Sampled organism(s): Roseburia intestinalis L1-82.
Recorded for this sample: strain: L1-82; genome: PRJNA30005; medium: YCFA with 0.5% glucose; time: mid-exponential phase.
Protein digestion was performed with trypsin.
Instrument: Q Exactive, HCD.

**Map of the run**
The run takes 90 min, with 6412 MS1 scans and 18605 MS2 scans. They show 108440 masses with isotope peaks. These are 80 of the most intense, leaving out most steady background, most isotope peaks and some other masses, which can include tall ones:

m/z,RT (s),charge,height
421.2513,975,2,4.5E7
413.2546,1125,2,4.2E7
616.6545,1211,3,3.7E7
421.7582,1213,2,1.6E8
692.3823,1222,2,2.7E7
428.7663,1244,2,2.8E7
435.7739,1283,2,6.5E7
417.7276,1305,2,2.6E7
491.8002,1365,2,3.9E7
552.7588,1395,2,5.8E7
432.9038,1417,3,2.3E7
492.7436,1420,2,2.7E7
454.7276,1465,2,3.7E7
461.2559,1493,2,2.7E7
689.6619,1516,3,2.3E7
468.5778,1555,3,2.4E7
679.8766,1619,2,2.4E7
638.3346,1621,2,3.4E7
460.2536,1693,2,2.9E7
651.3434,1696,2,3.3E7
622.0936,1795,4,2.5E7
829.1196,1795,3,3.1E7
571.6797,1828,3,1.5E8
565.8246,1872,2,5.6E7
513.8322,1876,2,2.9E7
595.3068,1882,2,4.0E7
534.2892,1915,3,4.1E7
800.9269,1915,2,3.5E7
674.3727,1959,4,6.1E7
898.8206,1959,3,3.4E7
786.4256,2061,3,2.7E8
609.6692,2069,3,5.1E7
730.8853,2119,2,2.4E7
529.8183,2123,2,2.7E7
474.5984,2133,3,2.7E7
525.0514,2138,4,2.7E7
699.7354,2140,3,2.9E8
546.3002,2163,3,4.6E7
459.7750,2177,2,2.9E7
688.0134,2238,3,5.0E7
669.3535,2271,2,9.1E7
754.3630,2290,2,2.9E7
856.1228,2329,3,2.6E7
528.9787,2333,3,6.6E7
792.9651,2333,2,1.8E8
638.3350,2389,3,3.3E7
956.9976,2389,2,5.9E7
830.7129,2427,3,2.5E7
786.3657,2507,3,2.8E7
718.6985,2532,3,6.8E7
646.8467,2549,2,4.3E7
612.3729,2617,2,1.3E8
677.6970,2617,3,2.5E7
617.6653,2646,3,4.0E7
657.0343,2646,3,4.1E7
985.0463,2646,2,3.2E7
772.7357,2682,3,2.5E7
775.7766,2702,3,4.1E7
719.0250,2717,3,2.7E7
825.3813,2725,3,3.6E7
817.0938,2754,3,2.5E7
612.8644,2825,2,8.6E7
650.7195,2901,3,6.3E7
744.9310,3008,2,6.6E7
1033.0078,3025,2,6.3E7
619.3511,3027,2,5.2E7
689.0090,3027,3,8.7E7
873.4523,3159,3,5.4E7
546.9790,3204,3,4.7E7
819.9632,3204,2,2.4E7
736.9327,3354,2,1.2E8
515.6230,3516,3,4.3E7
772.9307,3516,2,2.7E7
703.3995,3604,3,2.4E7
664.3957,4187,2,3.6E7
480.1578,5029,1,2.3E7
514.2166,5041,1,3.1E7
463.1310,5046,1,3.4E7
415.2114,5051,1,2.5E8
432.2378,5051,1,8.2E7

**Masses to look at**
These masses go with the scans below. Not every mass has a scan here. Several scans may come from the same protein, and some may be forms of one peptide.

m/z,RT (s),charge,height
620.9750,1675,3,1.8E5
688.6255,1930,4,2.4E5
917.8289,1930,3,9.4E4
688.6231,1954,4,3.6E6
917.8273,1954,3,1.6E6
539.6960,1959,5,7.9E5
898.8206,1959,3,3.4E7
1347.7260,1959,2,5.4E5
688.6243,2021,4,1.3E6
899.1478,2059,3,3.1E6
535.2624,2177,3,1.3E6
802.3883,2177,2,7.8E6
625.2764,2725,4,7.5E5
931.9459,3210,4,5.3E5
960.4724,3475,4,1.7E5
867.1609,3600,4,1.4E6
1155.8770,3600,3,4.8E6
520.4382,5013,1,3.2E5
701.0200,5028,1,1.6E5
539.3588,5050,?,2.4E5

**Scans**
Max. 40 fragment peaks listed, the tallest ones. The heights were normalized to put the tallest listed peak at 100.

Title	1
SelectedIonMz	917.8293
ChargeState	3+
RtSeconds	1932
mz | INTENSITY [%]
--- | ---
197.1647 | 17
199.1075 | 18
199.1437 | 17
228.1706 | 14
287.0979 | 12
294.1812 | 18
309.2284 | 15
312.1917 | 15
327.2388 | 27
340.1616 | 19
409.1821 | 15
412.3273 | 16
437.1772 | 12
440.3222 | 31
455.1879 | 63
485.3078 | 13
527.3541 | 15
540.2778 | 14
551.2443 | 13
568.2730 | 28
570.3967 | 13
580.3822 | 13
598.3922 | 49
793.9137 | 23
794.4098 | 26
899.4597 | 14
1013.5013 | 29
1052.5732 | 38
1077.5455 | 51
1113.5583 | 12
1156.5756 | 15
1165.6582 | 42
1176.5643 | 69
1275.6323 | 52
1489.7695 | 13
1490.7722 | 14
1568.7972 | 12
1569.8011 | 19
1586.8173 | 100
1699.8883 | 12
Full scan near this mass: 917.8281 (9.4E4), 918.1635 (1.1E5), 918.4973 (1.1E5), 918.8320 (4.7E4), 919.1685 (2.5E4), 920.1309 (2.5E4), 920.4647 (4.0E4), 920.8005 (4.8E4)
Peptide call: KVVISAPAGNDLPTIVYNTNH[Carbamidomethyl]ETLK
Confidence: weak
Lower-ranked matches: KVVISAPAGNDLPTIVYNTNHE[Carbamidomethyl]TLK (very weak); KVVISAPAGNDLPTIVYNTNHETLK[Carbamidomethyl] (very weak)
The site of the modification is ambiguous.
Source protein: Glyceraldehyde-3-phosphate dehydrogenase (gap, C7GDN3), if the peptide is right
Matched peaks, taking the likeliest candidate: 199.1075 = internal PT | 199.1437 = internal VV | 228.1706 = b2 | 287.0979 = internal GND | 294.1812 = internal LPT-H2O | 309.2284 = b3-H2O | 312.1917 = internal LPT | 327.2388 = b3 | 340.1616 = internal PAGN | 412.3273 = a4 | 440.3222 = b4 | 455.1879 = internal PAGND | 527.3541 = b5 | 568.2730 = internal PAGNDL | 570.3967 = a6 | 580.3822 = b6-H2O | 598.3922 = b6 | 793.9137 = y13^2 | 794.4098 = y13^2+i | 899.4597 = y7 | 1013.5013 = y8 | 1052.5732 = b11 | 1077.5455 = y19^2 | 1156.5756 = y21^2 | 1165.6582 = b12 | 1176.5643 = y9 | 1275.6323 = y10 | 1489.7695 = y12 | 1490.7722 = y12+i | 1568.7972 = y13-H2O | 1569.8011 = y13-NH3 | 1586.8173 = y13 | 1699.8883 = y14

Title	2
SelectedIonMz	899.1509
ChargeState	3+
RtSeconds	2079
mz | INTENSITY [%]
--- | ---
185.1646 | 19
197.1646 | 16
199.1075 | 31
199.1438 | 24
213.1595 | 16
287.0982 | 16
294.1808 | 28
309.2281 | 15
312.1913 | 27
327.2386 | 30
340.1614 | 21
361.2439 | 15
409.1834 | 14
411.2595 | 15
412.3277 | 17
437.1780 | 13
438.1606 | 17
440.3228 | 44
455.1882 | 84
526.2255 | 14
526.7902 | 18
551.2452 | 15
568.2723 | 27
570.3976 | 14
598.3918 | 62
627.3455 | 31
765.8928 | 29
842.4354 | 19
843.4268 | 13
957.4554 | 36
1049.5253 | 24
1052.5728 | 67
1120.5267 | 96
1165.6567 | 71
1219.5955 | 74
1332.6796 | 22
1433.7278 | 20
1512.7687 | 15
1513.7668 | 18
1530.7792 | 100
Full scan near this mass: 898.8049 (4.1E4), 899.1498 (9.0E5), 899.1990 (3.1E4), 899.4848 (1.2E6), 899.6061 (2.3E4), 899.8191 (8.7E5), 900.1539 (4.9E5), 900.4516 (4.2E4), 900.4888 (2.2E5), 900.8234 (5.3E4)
Peptide call: KVVISAPAGNDLPTIVYN[Deamidated]TNHETLK
Confidence: moderate
Lower-ranked matches: KVVISAPAGNDLPTIVYNTN[Deamidated]HETLK (very weak)
The site of the modification is ambiguous.
Source protein: Glyceraldehyde-3-phosphate dehydrogenase (gap, C7GDN3)
Matched peaks, taking the likeliest candidate: 185.1646 = internal VI-CO | 199.1075 = internal PT | 199.1438 = internal VV | 213.1595 = internal VI | 287.0982 = internal GND | 294.1808 = internal LPT-H2O | 309.2281 = b3-H2O | 312.1913 = internal LPT | 327.2386 = b3 | 340.1614 = internal PAGN | 361.2439 = y3 | 411.2595 = internal PTIV | 412.3277 = a4 | 440.3228 = b4 | 455.1882 = internal PAGND | 526.7902 = b11^2 | 568.2723 = internal PAGNDL | 570.3976 = a6 | 598.3918 = b6 | 627.3455 = y5 | 765.8928 = y13^2 | 842.4354 = y7 | 957.4554 = y8 | 1049.5253 = y19^2 | 1052.5728 = b11 | 1120.5267 = y9 | 1165.6567 = b12 | 1219.5955 = y10 | 1332.6796 = y11 | 1433.7278 = y12 | 1512.7687 = y13-H2O | 1513.7668 = y13-H2O+i | 1530.7792 = y13

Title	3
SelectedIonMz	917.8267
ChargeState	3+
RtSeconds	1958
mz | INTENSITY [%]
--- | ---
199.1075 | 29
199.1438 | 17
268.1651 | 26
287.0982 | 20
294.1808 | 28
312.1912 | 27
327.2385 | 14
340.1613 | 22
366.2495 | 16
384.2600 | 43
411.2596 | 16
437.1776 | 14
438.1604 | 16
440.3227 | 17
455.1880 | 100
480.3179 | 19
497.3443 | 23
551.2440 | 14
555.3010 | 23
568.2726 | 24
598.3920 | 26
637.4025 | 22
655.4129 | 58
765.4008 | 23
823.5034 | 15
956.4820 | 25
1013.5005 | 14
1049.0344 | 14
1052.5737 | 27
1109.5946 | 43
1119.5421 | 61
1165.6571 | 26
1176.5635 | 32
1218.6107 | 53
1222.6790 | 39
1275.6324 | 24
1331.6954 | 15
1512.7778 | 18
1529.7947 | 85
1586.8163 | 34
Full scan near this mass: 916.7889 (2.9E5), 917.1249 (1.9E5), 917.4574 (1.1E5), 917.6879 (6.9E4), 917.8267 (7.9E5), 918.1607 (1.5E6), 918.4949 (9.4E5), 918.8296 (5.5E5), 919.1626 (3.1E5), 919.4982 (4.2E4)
Peptide call: [Carbamidomethyl]-KVVISAPAGNDLPTIVYNTNHETLK
Confidence: very weak
Lower-ranked matches: K[Carbamidomethyl]VVISAPAGNDLPTIVYNTNHETLK (very weak)
The site of the modification is ambiguous.
Source protein: Glyceraldehyde-3-phosphate dehydrogenase (gap, C7GDN3), if the peptide is right
Matched peaks, taking the likeliest candidate: 199.1075 = internal PT | 199.1438 = internal VV | 268.1651 = b2-NH3 | 287.0982 = internal GND | 294.1808 = internal LPT-H2O | 312.1912 = internal LPT | 340.1613 = internal PAGN | 366.2495 = b3-H2O | 384.2600 = b3 | 411.2596 = internal PTIV | 455.1880 = internal PAGND | 480.3179 = b4-NH3 | 497.3443 = b4 | 555.3010 = b11^2 | 568.2726 = internal PAGNDL | 637.4025 = b6-H2O | 655.4129 = b6 | 765.4008 = y13^2 | 823.5034 = b8 | 956.4820 = y8 | 1049.0344 = y19^2 | 1109.5946 = b11 | 1119.5421 = y9 | 1218.6107 = y10 | 1222.6790 = b12 | 1331.6954 = y11 | 1512.7778 = y13-NH3 | 1529.7947 = y13

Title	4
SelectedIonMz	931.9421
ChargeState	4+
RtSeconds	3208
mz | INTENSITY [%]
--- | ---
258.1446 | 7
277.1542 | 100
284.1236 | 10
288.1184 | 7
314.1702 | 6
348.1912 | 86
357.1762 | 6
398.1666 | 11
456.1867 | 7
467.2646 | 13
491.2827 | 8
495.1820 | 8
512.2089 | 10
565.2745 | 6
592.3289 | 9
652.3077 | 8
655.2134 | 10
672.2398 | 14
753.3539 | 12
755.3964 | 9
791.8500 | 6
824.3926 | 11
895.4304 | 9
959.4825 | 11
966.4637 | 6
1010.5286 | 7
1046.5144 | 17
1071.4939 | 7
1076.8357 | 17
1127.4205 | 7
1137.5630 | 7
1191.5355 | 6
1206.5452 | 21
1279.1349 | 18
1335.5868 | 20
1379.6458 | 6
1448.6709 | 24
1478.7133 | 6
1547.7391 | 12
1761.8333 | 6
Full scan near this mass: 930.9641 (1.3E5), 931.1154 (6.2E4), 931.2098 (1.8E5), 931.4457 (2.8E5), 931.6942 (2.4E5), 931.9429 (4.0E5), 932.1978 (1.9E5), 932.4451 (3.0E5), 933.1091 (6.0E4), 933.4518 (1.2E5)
Peptide call: IYAFPDAN[Deamidated]NC[Carbamidomethyl]PWGDLKVDVVLEC[Carbamidomethyl]SGFYTSKEK as its M+1 isotope
Confidence: weak
Lower-ranked matches: IYAFPDANN[Deamidated]C[Carbamidomethyl]PWGDLKVDVVLEC[Carbamidomethyl]SGFYTSKEK as its M+1 isotope (very weak); IYAFPDANNC[Carbamidomethyl]PWGDLKVDVVLEC[Carbamidomethyl]SGFYTSKEK as its M+2 isotope (very weak)
A deamidated peptide is hard to tell from a heavier isotope of the unmodified one.
Source protein: Glyceraldehyde-3-phosphate dehydrogenase (gap, C7GDN3)
Matched peaks, taking the likeliest candidate: 258.1446 = y2-H2O | 277.1542 = b2 | 284.1236 = internal PDA | 314.1702 = internal VDV | 348.1912 = b3 | 456.1867 = internal PWGD | 491.2827 = y4 | 592.3289 = y5 | 755.3964 = y6 | 959.4825 = y8 | 1046.5144 = y9 | 1137.5630 = y20^2 | 1206.5452 = y10 | 1279.1349 = y22^2 | 1335.5868 = y11 | 1448.6709 = y12 | 1547.7391 = y13 | 1761.8333 = y15

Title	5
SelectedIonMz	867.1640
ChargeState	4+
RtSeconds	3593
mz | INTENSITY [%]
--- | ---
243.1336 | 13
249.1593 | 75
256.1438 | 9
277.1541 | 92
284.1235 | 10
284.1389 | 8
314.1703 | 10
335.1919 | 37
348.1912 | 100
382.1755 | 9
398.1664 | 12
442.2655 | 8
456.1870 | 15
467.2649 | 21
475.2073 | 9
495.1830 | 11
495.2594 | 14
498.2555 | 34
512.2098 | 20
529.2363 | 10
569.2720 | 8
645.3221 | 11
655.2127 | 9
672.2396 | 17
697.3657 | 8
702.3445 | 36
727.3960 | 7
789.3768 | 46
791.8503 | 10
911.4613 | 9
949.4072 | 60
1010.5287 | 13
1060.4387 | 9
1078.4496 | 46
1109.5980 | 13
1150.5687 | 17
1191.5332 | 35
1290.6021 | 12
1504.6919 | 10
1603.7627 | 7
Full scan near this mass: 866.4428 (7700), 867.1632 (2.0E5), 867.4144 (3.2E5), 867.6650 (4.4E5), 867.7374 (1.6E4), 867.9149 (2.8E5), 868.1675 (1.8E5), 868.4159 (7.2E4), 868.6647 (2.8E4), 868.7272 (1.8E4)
Peptide call: IYAFPDANNC[Carbamidomethyl]PWGDLKVDVVLEC[Carbamidomethyl]SGFYTSK
Confidence: very strong
Source protein: Glyceraldehyde-3-phosphate dehydrogenase (gap, C7GDN3)
Matched peaks: 243.1336 = internal LE | 249.1593 = a2 | 256.1438 = internal PW-CO | 277.1541 = b2 | 284.1235 = internal PDA | 284.1389 = internal PW | 314.1703 = internal VDV | 335.1919 = y3 | 348.1912 = b3 | 382.1755 = internal YAF | 398.1664 = internal PDAN | 442.2655 = internal KVDV | 456.1870 = internal PWGD | 467.2649 = a4 | 475.2073 = y8^2 | 495.2594 = b4 | 498.2555 = y4 | 512.2098 = internal PDANN | 569.2720 = internal PWGDL | 645.3221 = y5 | 672.2396 = internal PDANNC[Carbamidomethyl] | 697.3657 = internal PWGDLK | 702.3445 = y6 | 789.3768 = y7 | 949.4072 = y8 | 1060.4387 = y9-H2O | 1078.4496 = y9 | 1150.5687 = y20^2 | 1191.5332 = y10 | 1290.6021 = y11 | 1504.6919 = y13 | 1603.7627 = y14

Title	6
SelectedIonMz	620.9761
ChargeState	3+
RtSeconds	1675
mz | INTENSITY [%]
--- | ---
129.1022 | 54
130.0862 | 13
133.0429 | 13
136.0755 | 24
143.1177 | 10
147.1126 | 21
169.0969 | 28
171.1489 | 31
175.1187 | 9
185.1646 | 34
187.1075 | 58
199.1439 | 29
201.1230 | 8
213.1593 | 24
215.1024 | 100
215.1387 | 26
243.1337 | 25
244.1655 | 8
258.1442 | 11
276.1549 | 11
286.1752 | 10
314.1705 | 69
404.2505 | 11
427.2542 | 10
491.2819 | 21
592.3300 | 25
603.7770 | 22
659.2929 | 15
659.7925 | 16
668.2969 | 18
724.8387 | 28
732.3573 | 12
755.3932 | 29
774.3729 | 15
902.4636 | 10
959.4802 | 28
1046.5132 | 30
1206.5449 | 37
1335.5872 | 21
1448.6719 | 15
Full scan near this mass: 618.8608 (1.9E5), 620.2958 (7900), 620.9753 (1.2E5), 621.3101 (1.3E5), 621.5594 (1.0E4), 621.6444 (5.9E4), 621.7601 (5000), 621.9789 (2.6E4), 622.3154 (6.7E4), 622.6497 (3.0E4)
Peptide call: VDVVLEC[Carbamidomethyl]SGFYTSKEK
Confidence: very strong
Source protein: Glyceraldehyde-3-phosphate dehydrogenase (gap, C7GDN3)
Matched peaks: 129.1022 = y1-H2O | 130.0862 = y1-NH3 | 133.0429 = immonium C(cam) | 136.0755 = immonium Y | 147.1126 = y1 | 171.1489 = internal VV-CO | 185.1646 = internal VL-CO | 187.1075 = a2 | 199.1439 = internal VV | 213.1593 = internal VL | 215.1024 = b2 | 215.1387 = internal LE-CO | 243.1337 = internal LE | 258.1442 = y2-H2O | 276.1549 = y2 | 286.1752 = a3 | 314.1705 = b3 | 404.2505 = y3 | 427.2542 = internal DVVL | 491.2819 = y4 | 592.3300 = y5 | 603.7770 = y10^2 | 659.2929 = y11-H2O^2 | 659.7925 = y11-H2O^2+i | 668.2969 = y11^2 | 724.8387 = y12^2 | 755.3932 = y6 | 774.3729 = y13^2 | 902.4636 = y7 | 959.4802 = y8 | 1046.5132 = y9 | 1206.5449 = y10 | 1335.5872 = y11 | 1448.6719 = y12

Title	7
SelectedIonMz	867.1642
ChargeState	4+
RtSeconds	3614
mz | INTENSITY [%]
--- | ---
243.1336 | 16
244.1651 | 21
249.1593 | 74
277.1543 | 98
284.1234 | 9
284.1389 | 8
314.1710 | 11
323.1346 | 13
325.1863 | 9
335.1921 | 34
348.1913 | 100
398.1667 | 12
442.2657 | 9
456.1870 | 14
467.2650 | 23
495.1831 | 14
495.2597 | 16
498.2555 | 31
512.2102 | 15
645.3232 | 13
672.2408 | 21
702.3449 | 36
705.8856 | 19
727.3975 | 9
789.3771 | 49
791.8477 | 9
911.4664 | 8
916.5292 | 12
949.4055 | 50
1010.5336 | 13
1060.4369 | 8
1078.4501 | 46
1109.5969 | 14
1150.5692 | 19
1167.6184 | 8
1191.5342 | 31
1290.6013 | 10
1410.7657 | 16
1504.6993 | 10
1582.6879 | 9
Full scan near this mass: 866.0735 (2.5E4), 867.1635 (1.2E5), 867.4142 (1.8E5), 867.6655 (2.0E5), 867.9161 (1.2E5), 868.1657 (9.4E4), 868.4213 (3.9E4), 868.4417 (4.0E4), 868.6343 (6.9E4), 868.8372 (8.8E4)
The same precursor as scan 5 and at about the same time. The peaks in common include that scan's y6, y7, y8, y9, y10, y11, y13 and y20^2.
Peptide call: IYAFPDANNC[Carbamidomethyl]PWGDLKVDVVLEC[Carbamidomethyl]SGFYTSK
Confidence: strong
Source protein: Glyceraldehyde-3-phosphate dehydrogenase (gap, C7GDN3)
Matched peaks: 243.1336 = internal LE | 249.1593 = a2 | 277.1543 = b2 | 284.1234 = internal PDA | 284.1389 = internal PW | 314.1710 = internal VDV | 335.1921 = y3 | 348.1913 = b3 | 398.1667 = internal PDAN | 442.2657 = internal KVDV | 456.1870 = internal PWGD | 467.2650 = a4 | 495.2597 = b4 | 498.2555 = y4 | 512.2102 = internal PDANN | 645.3232 = y5 | 672.2408 = internal PDANNC[Carbamidomethyl] | 702.3449 = y6 | 789.3771 = y7 | 949.4055 = y8 | 1060.4369 = y9-H2O | 1078.4501 = y9 | 1150.5692 = y20^2 | 1191.5342 = y10 | 1290.6013 = y11 | 1504.6993 = y13

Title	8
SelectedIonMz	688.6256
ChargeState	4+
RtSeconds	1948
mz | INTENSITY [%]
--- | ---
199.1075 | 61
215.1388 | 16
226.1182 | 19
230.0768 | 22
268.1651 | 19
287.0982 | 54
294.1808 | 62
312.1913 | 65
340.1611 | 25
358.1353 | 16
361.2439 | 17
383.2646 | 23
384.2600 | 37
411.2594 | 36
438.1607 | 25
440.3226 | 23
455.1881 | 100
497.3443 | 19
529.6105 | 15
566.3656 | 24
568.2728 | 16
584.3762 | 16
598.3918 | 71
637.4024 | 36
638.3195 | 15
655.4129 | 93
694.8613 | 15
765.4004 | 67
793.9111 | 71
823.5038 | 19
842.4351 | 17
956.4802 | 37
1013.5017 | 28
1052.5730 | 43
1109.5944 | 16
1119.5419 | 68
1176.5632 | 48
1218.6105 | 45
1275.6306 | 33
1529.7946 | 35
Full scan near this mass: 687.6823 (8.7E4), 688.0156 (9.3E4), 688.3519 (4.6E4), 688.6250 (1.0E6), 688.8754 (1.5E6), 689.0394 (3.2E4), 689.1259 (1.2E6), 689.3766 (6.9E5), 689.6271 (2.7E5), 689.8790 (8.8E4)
Peptide call: [Carbamidomethyl]-KVVISAPAGNDLPTIVYNTNHETLK
Confidence: weak
Lower-ranked matches: K[Carbamidomethyl]VVISAPAGNDLPTIVYNTNHETLK (very weak)
The site of the modification is ambiguous.
Source protein: Glyceraldehyde-3-phosphate dehydrogenase (gap, C7GDN3), if the peptide is right
Matched peaks, taking the likeliest candidate: 226.1182 = internal PAG | 268.1651 = b2-NH3 | 287.0982 = internal GND | 294.1808 = internal LPT-H2O | 312.1913 = internal LPT | 340.1611 = internal PAGN | 358.1353 = internal AGND | 361.2439 = y3 | 384.2600 = b3 | 411.2594 = internal PTIV | 455.1881 = internal PAGND | 497.3443 = b4 | 566.3656 = b5-H2O | 568.2728 = internal PAGNDL | 584.3762 = b5 | 637.4024 = b6-H2O | 655.4129 = b6 | 765.4004 = y13^2 | 823.5038 = b8 | 842.4351 = y7 | 956.4802 = y8 | 1109.5944 = b11 | 1119.5419 = y9 | 1218.6105 = y10 | 1529.7946 = y13

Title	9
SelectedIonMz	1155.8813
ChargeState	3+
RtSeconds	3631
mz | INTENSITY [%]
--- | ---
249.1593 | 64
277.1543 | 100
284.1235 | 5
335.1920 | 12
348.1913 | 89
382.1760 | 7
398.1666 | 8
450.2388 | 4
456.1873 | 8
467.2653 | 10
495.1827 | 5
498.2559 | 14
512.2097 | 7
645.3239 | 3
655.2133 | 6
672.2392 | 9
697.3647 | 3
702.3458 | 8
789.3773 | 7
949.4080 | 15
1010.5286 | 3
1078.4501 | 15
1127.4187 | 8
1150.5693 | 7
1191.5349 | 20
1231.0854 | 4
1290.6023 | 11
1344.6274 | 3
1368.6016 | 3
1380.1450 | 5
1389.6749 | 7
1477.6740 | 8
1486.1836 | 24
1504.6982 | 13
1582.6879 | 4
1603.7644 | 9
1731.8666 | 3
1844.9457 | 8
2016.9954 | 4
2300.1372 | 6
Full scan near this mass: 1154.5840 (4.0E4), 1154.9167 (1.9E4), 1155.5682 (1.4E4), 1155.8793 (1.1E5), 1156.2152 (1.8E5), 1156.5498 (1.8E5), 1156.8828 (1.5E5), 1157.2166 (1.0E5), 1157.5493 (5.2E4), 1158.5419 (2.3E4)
Same neutral mass as scan 5, at another charge. Recurring here: scan 5's y7, y8, y9, y10, y11, y13, y14 and y20^2.
Peptide call: IYAFPDANNC[Carbamidomethyl]PWGDLKVDVVLEC[Carbamidomethyl]SGFYTSK
Confidence: very strong
Source protein: Glyceraldehyde-3-phosphate dehydrogenase (gap, C7GDN3)
Matched peaks: 249.1593 = a2 | 277.1543 = b2 | 284.1235 = internal PDA | 335.1920 = y3 | 348.1913 = b3 | 382.1760 = internal YAF | 398.1666 = internal PDAN | 456.1873 = internal PWGD | 498.2559 = y4 | 512.2097 = internal PDANN | 645.3239 = y5 | 672.2392 = internal PDANNC[Carbamidomethyl] | 697.3647 = internal PWGDLK | 702.3458 = y6 | 789.3773 = y7 | 949.4080 = y8 | 1078.4501 = y9 | 1150.5693 = y20^2 | 1191.5349 = y10 | 1290.6023 = y11 | 1344.6274 = y23^2 | 1380.1450 = y24^2 | 1389.6749 = y12 | 1477.6740 = y26-NH3^2 | 1486.1836 = y26^2 | 1504.6982 = y13 | 1603.7644 = y14 | 1731.8666 = y15 | 1844.9457 = y16 | 2016.9954 = y18 | 2300.1372 = y20

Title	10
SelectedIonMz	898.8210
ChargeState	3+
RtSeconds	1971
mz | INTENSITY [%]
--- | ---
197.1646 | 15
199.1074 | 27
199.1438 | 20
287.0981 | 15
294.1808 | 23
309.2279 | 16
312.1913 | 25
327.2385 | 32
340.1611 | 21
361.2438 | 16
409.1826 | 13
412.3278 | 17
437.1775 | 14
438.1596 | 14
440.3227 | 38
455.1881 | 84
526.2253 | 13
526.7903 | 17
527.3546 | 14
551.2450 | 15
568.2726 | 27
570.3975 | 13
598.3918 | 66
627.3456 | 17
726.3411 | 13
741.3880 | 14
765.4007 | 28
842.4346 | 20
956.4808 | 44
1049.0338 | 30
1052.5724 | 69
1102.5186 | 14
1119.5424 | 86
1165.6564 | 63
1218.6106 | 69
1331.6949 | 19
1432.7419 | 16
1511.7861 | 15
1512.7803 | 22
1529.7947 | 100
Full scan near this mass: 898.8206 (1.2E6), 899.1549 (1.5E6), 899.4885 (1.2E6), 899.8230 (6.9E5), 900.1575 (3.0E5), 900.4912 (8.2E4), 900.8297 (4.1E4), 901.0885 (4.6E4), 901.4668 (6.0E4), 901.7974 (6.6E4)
Peptide call: KVVISAPAGNDLPTIVYNTNHETLK
Confidence: very strong
Source protein: Glyceraldehyde-3-phosphate dehydrogenase (gap, C7GDN3)
Matched peaks: 199.1074 = internal PT | 199.1438 = internal VV | 287.0981 = internal GND | 294.1808 = internal LPT-H2O | 309.2279 = b3-H2O | 312.1913 = internal LPT | 327.2385 = b3 | 340.1611 = internal PAGN | 361.2438 = y3 | 412.3278 = a4 | 440.3227 = b4 | 455.1881 = internal PAGND | 526.7903 = b11^2 | 527.3546 = b5 | 568.2726 = internal PAGNDL | 570.3975 = a6 | 598.3918 = b6 | 627.3456 = y5 | 741.3880 = y6 | 765.4007 = y13^2 | 842.4346 = y7 | 956.4808 = y8 | 1049.0338 = y19^2 | 1052.5724 = b11 | 1102.5186 = y9-NH3 | 1119.5424 = y9 | 1165.6564 = b12 | 1218.6106 = y10 | 1331.6949 = y11 | 1432.7419 = y12 | 1511.7861 = y13-H2O | 1512.7803 = y13-NH3 | 1529.7947 = y13

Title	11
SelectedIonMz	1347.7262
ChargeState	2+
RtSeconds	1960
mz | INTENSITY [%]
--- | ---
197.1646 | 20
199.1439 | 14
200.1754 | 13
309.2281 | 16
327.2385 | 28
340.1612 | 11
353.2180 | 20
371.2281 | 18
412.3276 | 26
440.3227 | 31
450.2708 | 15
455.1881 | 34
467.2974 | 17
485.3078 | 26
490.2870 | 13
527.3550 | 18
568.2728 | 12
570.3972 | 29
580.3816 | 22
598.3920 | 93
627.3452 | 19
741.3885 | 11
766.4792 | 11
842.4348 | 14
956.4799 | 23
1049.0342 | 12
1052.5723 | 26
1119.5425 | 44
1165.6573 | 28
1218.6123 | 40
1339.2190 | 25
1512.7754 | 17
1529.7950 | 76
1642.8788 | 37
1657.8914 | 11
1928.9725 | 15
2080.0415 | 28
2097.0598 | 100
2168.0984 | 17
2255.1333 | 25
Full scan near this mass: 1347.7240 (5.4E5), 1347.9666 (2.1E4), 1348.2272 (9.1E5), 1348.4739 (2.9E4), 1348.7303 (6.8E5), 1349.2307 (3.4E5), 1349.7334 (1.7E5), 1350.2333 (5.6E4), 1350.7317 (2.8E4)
Same neutral mass as scan 10, at another charge and at about the same time. Recurring here: that scan's y5, y6, y7, y8, y9, y10, y13 and y19^2.
Peptide call: KVVISAPAGNDLPTIVYNTNHETLK
Confidence: very strong
Source protein: Glyceraldehyde-3-phosphate dehydrogenase (gap, C7GDN3)
Matched peaks: 199.1439 = internal VV | 200.1754 = a2 | 309.2281 = b3-H2O | 327.2385 = b3 | 340.1612 = internal PAGN | 371.2281 = internal VISA | 412.3276 = a4 | 440.3227 = b4 | 455.1881 = internal PAGND | 490.2870 = y4 | 527.3550 = b5 | 568.2728 = internal PAGNDL | 570.3972 = a6 | 580.3816 = b6-H2O | 598.3920 = b6 | 627.3452 = y5 | 741.3885 = y6 | 766.4792 = b8 | 842.4348 = y7 | 956.4799 = y8 | 1049.0342 = y19^2 | 1052.5723 = b11 | 1119.5425 = y9 | 1165.6573 = b12 | 1218.6123 = y10 | 1339.2190 = precursor-NH3^2 | 1512.7754 = y13-NH3 | 1529.7950 = y13 | 1642.8788 = y14 | 1928.9725 = y17 | 2080.0415 = y19-NH3 | 2097.0598 = y19 | 2168.0984 = y20 | 2255.1333 = y21

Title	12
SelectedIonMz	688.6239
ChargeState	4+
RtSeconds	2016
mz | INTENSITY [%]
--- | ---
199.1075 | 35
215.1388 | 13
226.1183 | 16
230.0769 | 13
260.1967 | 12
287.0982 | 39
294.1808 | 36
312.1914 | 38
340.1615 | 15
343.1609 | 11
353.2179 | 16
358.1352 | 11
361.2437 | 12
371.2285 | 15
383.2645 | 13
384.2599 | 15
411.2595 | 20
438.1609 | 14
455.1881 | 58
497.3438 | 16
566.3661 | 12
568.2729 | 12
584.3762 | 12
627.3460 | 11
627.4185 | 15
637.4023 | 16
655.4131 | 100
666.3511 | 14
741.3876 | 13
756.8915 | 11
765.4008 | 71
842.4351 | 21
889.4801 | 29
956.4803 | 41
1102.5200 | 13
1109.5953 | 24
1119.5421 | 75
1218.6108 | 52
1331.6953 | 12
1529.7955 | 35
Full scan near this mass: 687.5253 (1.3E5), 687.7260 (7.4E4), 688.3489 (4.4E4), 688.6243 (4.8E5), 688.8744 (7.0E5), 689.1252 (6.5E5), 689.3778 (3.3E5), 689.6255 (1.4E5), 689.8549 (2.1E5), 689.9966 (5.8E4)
Relative to scan 10, this peptide measures about 57.03 Da heavier. Recurring here: that scan's y6, y7, y8, y9, y10, y11, y13 and y13^2. Moved by the same mass: scan 10's b3 to 384.2599, b4 to 497.3438, b5 to 584.3762, b6 to 655.4131, b11 to 1109.5953.
Peptide call: [Carbamidomethyl]-KVVISAPAGNDLPTIVYNTNHETLK
Confidence: weak
Lower-ranked matches: K[Carbamidomethyl]VVISAPAGNDLPTIVYNTNHETLK (very weak)
The site of the modification is ambiguous.
Source protein: Glyceraldehyde-3-phosphate dehydrogenase (gap, C7GDN3), if the peptide is right
Matched peaks, taking the likeliest candidate: 199.1075 = internal PT | 215.1388 = internal TI | 226.1183 = internal PAG | 230.0769 = internal ND | 260.1967 = y2 | 287.0982 = internal GND | 294.1808 = internal LPT-H2O | 312.1914 = internal LPT | 340.1615 = internal PAGN | 343.1609 = internal NDL | 358.1352 = internal AGND | 361.2437 = y3 | 371.2285 = internal VISA | 384.2599 = b3 | 411.2595 = internal PTIV | 455.1881 = internal PAGND | 497.3438 = b4 | 566.3661 = b5-H2O | 568.2729 = internal PAGNDL | 584.3762 = b5 | 627.3460 = y5 | 627.4185 = a6 | 637.4023 = b6-H2O | 655.4131 = b6 | 666.3511 = y11^2 | 741.3876 = y6 | 756.8915 = y13-NH3^2 | 765.4008 = y13^2 | 842.4351 = y7 | 956.4803 = y8 | 1102.5200 = y9-NH3 | 1109.5953 = b11 | 1119.5421 = y9 | 1218.6108 = y10 | 1331.6953 = y11 | 1529.7955 = y13

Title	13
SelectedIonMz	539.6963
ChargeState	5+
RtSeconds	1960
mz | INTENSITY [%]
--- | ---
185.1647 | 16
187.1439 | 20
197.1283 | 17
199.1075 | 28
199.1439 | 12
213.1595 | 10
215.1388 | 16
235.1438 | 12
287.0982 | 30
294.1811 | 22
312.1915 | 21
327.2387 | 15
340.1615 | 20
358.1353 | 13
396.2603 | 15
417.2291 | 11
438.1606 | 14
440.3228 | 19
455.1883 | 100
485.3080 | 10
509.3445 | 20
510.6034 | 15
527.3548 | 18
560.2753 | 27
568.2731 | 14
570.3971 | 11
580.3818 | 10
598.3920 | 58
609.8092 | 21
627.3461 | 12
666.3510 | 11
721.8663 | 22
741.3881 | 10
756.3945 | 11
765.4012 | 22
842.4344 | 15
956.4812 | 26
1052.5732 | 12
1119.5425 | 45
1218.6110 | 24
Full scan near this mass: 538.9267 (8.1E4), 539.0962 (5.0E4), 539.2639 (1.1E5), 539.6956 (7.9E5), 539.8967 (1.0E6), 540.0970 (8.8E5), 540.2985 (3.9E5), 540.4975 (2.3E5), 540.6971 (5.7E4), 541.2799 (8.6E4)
The same neutral mass as scan 10, at another charge and at about the same time. Recurring here: that scan's b11, y5, y6, y7, y8, y9, y10 and y13^2.
Peptide call: KVVISAPAGNDLPTIVYNTNHETLK
Confidence: very strong
Source protein: Glyceraldehyde-3-phosphate dehydrogenase (gap, C7GDN3)
Matched peaks: 185.1647 = internal VI-CO | 187.1439 = internal TI-CO | 197.1283 = internal TI-H2O | 199.1075 = internal PT | 199.1439 = internal VV | 213.1595 = internal VI | 215.1388 = internal TI | 287.0982 = internal GND | 294.1811 = internal LPT-H2O | 312.1915 = internal LPT | 327.2387 = b3 | 340.1615 = internal PAGN | 358.1353 = internal AGND | 440.3228 = b4 | 455.1883 = internal PAGND | 509.3445 = b5-H2O | 510.6034 = y13^3 | 527.3548 = b5 | 560.2753 = y9^2 | 568.2731 = internal PAGNDL | 570.3971 = a6 | 580.3818 = b6-H2O | 598.3920 = b6 | 609.8092 = y10^2 | 627.3461 = y5 | 666.3510 = y11^2 | 741.3881 = y6 | 756.3945 = y13-H2O^2 | 765.4012 = y13^2 | 842.4344 = y7 | 956.4812 = y8 | 1052.5732 = b11 | 1119.5425 = y9 | 1218.6110 = y10

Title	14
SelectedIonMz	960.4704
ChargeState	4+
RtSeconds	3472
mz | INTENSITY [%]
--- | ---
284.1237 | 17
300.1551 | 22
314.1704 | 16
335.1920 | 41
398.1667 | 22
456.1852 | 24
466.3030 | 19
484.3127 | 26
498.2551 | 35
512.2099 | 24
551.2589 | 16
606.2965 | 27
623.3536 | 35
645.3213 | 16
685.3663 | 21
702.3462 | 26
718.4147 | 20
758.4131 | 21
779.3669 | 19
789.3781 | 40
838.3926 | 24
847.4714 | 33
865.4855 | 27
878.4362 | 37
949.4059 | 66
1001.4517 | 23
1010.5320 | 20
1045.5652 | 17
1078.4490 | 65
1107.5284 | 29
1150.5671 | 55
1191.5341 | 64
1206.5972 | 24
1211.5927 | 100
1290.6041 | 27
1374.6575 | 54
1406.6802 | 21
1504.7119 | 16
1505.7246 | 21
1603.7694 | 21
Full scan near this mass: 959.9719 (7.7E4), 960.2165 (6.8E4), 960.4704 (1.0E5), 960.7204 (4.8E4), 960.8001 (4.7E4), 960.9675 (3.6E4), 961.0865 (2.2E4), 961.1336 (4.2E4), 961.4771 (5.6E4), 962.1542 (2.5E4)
Peptide call: EIKIYAFPDANNC[Carbamidomethyl]PWGDLKVDVVLEC[Carbamidomethyl]SGFYTSK as its M+3 isotope
Confidence: moderate
Lower-ranked matches: EIKIYAFPDAN[Deamidated]NC[Carbamidomethyl]PWGDLKVDVVLEC[Carbamidomethyl]SGFYTSK as its M+2 isotope (very weak)
A deamidated peptide is hard to tell from a heavier isotope of the unmodified one.
Source protein: Glyceraldehyde-3-phosphate dehydrogenase (gap, C7GDN3)
Matched peaks, taking the likeliest candidate: 284.1237 = internal PDA | 314.1704 = internal VDV | 335.1920 = y3 | 398.1667 = internal PDAN | 456.1852 = internal PWGD | 466.3030 = b4-H2O | 484.3127 = b4 | 498.2551 = y4 | 512.2099 = internal PDANN | 645.3213 = y5 | 702.3462 = y6 | 718.4147 = b6 | 789.3781 = y7 | 847.4714 = b7-H2O | 865.4855 = b7 | 949.4059 = y8 | 1078.4490 = y9 | 1150.5671 = y20^2 | 1191.5341 = y10 | 1290.6041 = y11 | 1504.7119 = y13 | 1505.7246 = y13+i | 1603.7694 = y14

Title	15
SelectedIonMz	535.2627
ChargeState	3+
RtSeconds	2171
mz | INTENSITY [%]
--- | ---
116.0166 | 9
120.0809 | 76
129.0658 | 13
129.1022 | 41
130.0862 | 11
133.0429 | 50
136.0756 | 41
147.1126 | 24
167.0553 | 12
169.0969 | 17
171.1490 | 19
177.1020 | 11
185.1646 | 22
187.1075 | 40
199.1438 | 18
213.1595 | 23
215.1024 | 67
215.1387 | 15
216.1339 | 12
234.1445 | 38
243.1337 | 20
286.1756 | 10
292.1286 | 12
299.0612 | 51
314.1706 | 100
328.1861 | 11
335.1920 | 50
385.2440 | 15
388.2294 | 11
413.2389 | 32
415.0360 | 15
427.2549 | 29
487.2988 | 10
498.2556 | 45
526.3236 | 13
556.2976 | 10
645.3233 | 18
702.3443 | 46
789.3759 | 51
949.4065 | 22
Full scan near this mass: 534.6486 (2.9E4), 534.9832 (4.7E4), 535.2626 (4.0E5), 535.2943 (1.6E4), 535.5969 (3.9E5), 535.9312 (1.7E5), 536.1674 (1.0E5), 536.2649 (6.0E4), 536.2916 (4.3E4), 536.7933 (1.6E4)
Compared with scan 6, the neutral mass is about 257.14 Da lighter. Recurring here: that scan's b2, b3 and y1. Moved by the same mass: scan 6's y4 to 234.1445 (y2 here), y5 to 335.1920 (y3 here), y6 to 498.2556 (y4 here), y7 to 645.3233 (y5 here), y8 to 702.3443 (y6 here).
Peptide call: VDVVLEC[Carbamidomethyl]SGFYTSK
Confidence: very strong
Source protein: Glyceraldehyde-3-phosphate dehydrogenase (gap, C7GDN3)
Matched peaks: 120.0809 = immonium F | 129.1022 = y1-H2O | 130.0862 = y1-NH3 | 133.0429 = immonium C(cam) | 136.0756 = immonium Y | 147.1126 = y1 | 171.1490 = internal VV-CO | 185.1646 = internal VL-CO | 187.1075 = a2 | 199.1438 = internal VV | 213.1595 = internal VL | 215.1024 = b2 | 215.1387 = internal LE-CO | 216.1339 = y2-H2O | 234.1445 = y2 | 243.1337 = internal LE | 286.1756 = a3 | 292.1286 = internal SGF | 314.1706 = b3 | 335.1920 = y3 | 385.2440 = a4 | 413.2389 = b4 | 427.2549 = internal DVVL | 498.2556 = y4 | 526.3236 = b5 | 645.3233 = y5 | 702.3443 = y6 | 789.3759 = y7 | 949.4065 = y8

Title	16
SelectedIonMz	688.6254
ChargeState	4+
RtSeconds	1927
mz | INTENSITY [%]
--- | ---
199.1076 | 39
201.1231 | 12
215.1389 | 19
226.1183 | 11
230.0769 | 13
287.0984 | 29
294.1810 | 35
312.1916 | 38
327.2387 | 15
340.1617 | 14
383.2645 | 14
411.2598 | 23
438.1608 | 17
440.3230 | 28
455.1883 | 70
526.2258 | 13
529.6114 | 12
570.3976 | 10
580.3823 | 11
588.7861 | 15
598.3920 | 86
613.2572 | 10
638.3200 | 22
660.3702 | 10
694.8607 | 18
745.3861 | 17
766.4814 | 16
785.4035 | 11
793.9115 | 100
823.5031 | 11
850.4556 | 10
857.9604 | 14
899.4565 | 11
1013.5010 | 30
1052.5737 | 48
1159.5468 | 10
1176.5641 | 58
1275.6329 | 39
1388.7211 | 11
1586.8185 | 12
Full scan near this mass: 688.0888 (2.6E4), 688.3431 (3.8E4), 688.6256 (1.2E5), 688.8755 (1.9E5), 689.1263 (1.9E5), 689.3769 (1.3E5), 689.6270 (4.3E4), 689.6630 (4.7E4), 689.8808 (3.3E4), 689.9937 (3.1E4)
Peptide call: KVVISAPAGNDLPTIVYNTNH[Carbamidomethyl]ETLK
Confidence: weak
Lower-ranked matches: KVVISAPAGNDLPTIVYNTNHE[Carbamidomethyl]TLK (very weak); KVVISAPAGNDLPTIVYNTNHETLK[Carbamidomethyl] (very weak)
The site of the modification is ambiguous.
Source protein: Glyceraldehyde-3-phosphate dehydrogenase (gap, C7GDN3), if the peptide is right
Matched peaks, taking the likeliest candidate: 199.1076 = internal PT | 201.1231 = internal IS | 215.1389 = internal TI | 226.1183 = internal PAG | 230.0769 = internal ND | 287.0984 = internal GND | 294.1810 = internal LPT-H2O | 312.1916 = internal LPT | 327.2387 = b3 | 340.1617 = internal PAGN | 411.2598 = internal PTIV | 440.3230 = b4 | 455.1883 = internal PAGND | 529.6114 = y13^3 | 570.3976 = a6 | 580.3823 = b6-H2O | 588.7861 = y9^2 | 598.3920 = b6 | 638.3200 = y10^2 | 694.8607 = y11^2 | 745.3861 = y12^2 | 766.4814 = b8 | 785.4035 = y13-NH3^2 | 793.9115 = y13^2 | 823.5031 = b9 | 850.4556 = y14^2 | 899.4565 = y7 | 1013.5010 = y8 | 1052.5737 = b11 | 1159.5468 = y9-NH3 | 1176.5641 = y9 | 1275.6329 = y10 | 1388.7211 = y11 | 1586.8185 = y13

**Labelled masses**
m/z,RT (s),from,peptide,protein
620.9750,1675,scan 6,VDVVLEC[Carbamidomethyl]SGFYTSKEK,gap
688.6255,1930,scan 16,KVVISAPAGNDLPTIVYNTNH[Carbamidomethyl]ETLK (only a guess),"gap, if the peptide is right"
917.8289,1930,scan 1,KVVISAPAGNDLPTIVYNTNH[Carbamidomethyl]ETLK (only a guess),"gap, if the peptide is right"
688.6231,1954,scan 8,[Carbamidomethyl]-KVVISAPAGNDLPTIVYNTNHETLK (only a guess),"gap, if the peptide is right"
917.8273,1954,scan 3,[Carbamidomethyl]-KVVISAPAGNDLPTIVYNTNHETLK (only a guess),"gap, if the peptide is right"
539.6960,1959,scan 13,KVVISAPAGNDLPTIVYNTNHETLK,gap
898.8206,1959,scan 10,KVVISAPAGNDLPTIVYNTNHETLK,gap
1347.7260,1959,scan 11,KVVISAPAGNDLPTIVYNTNHETLK,gap
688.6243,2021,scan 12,[Carbamidomethyl]-KVVISAPAGNDLPTIVYNTNHETLK (uncertain),"gap, if the peptide is right"
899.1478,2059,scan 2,KVVISAPAGNDLPTIVYN[Deamidated]TNHETLK (site uncertain),gap
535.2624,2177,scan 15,VDVVLEC[Carbamidomethyl]SGFYTSK,gap
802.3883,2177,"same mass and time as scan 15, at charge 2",VDVVLEC[Carbamidomethyl]SGFYTSK,gap
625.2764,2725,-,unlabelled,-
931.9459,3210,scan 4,IYAFPDAN[Deamidated]NC[Carbamidomethyl]PWGDLKVDVVLEC[Carbamidomethyl]SGFYTSKEK as its M+1 isotope (uncertain),gap
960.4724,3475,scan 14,EIKIYAFPDANNC[Carbamidomethyl]PWGDLKVDVVLEC[Carbamidomethyl]SGFYTSK as its M+3 isotope (uncertain),gap
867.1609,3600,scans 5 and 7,IYAFPDANNC[Carbamidomethyl]PWGDLKVDVVLEC[Carbamidomethyl]SGFYTSK,gap
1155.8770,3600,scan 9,IYAFPDANNC[Carbamidomethyl]PWGDLKVDVVLEC[Carbamidomethyl]SGFYTSK,gap
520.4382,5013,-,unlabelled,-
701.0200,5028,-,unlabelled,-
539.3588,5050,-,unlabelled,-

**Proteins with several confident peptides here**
- Scans 2, 4, 5, 6, 7, 9, 10, 11, 13, 14 and 15: 6 peptides of Glyceraldehyde-3-phosphate dehydrogenase (gap, C7GDN3). These scans cover residues 73-107 and 118-142 of its 338 residues. Scans 1, 3, 8, 12 and 16 may belong here too.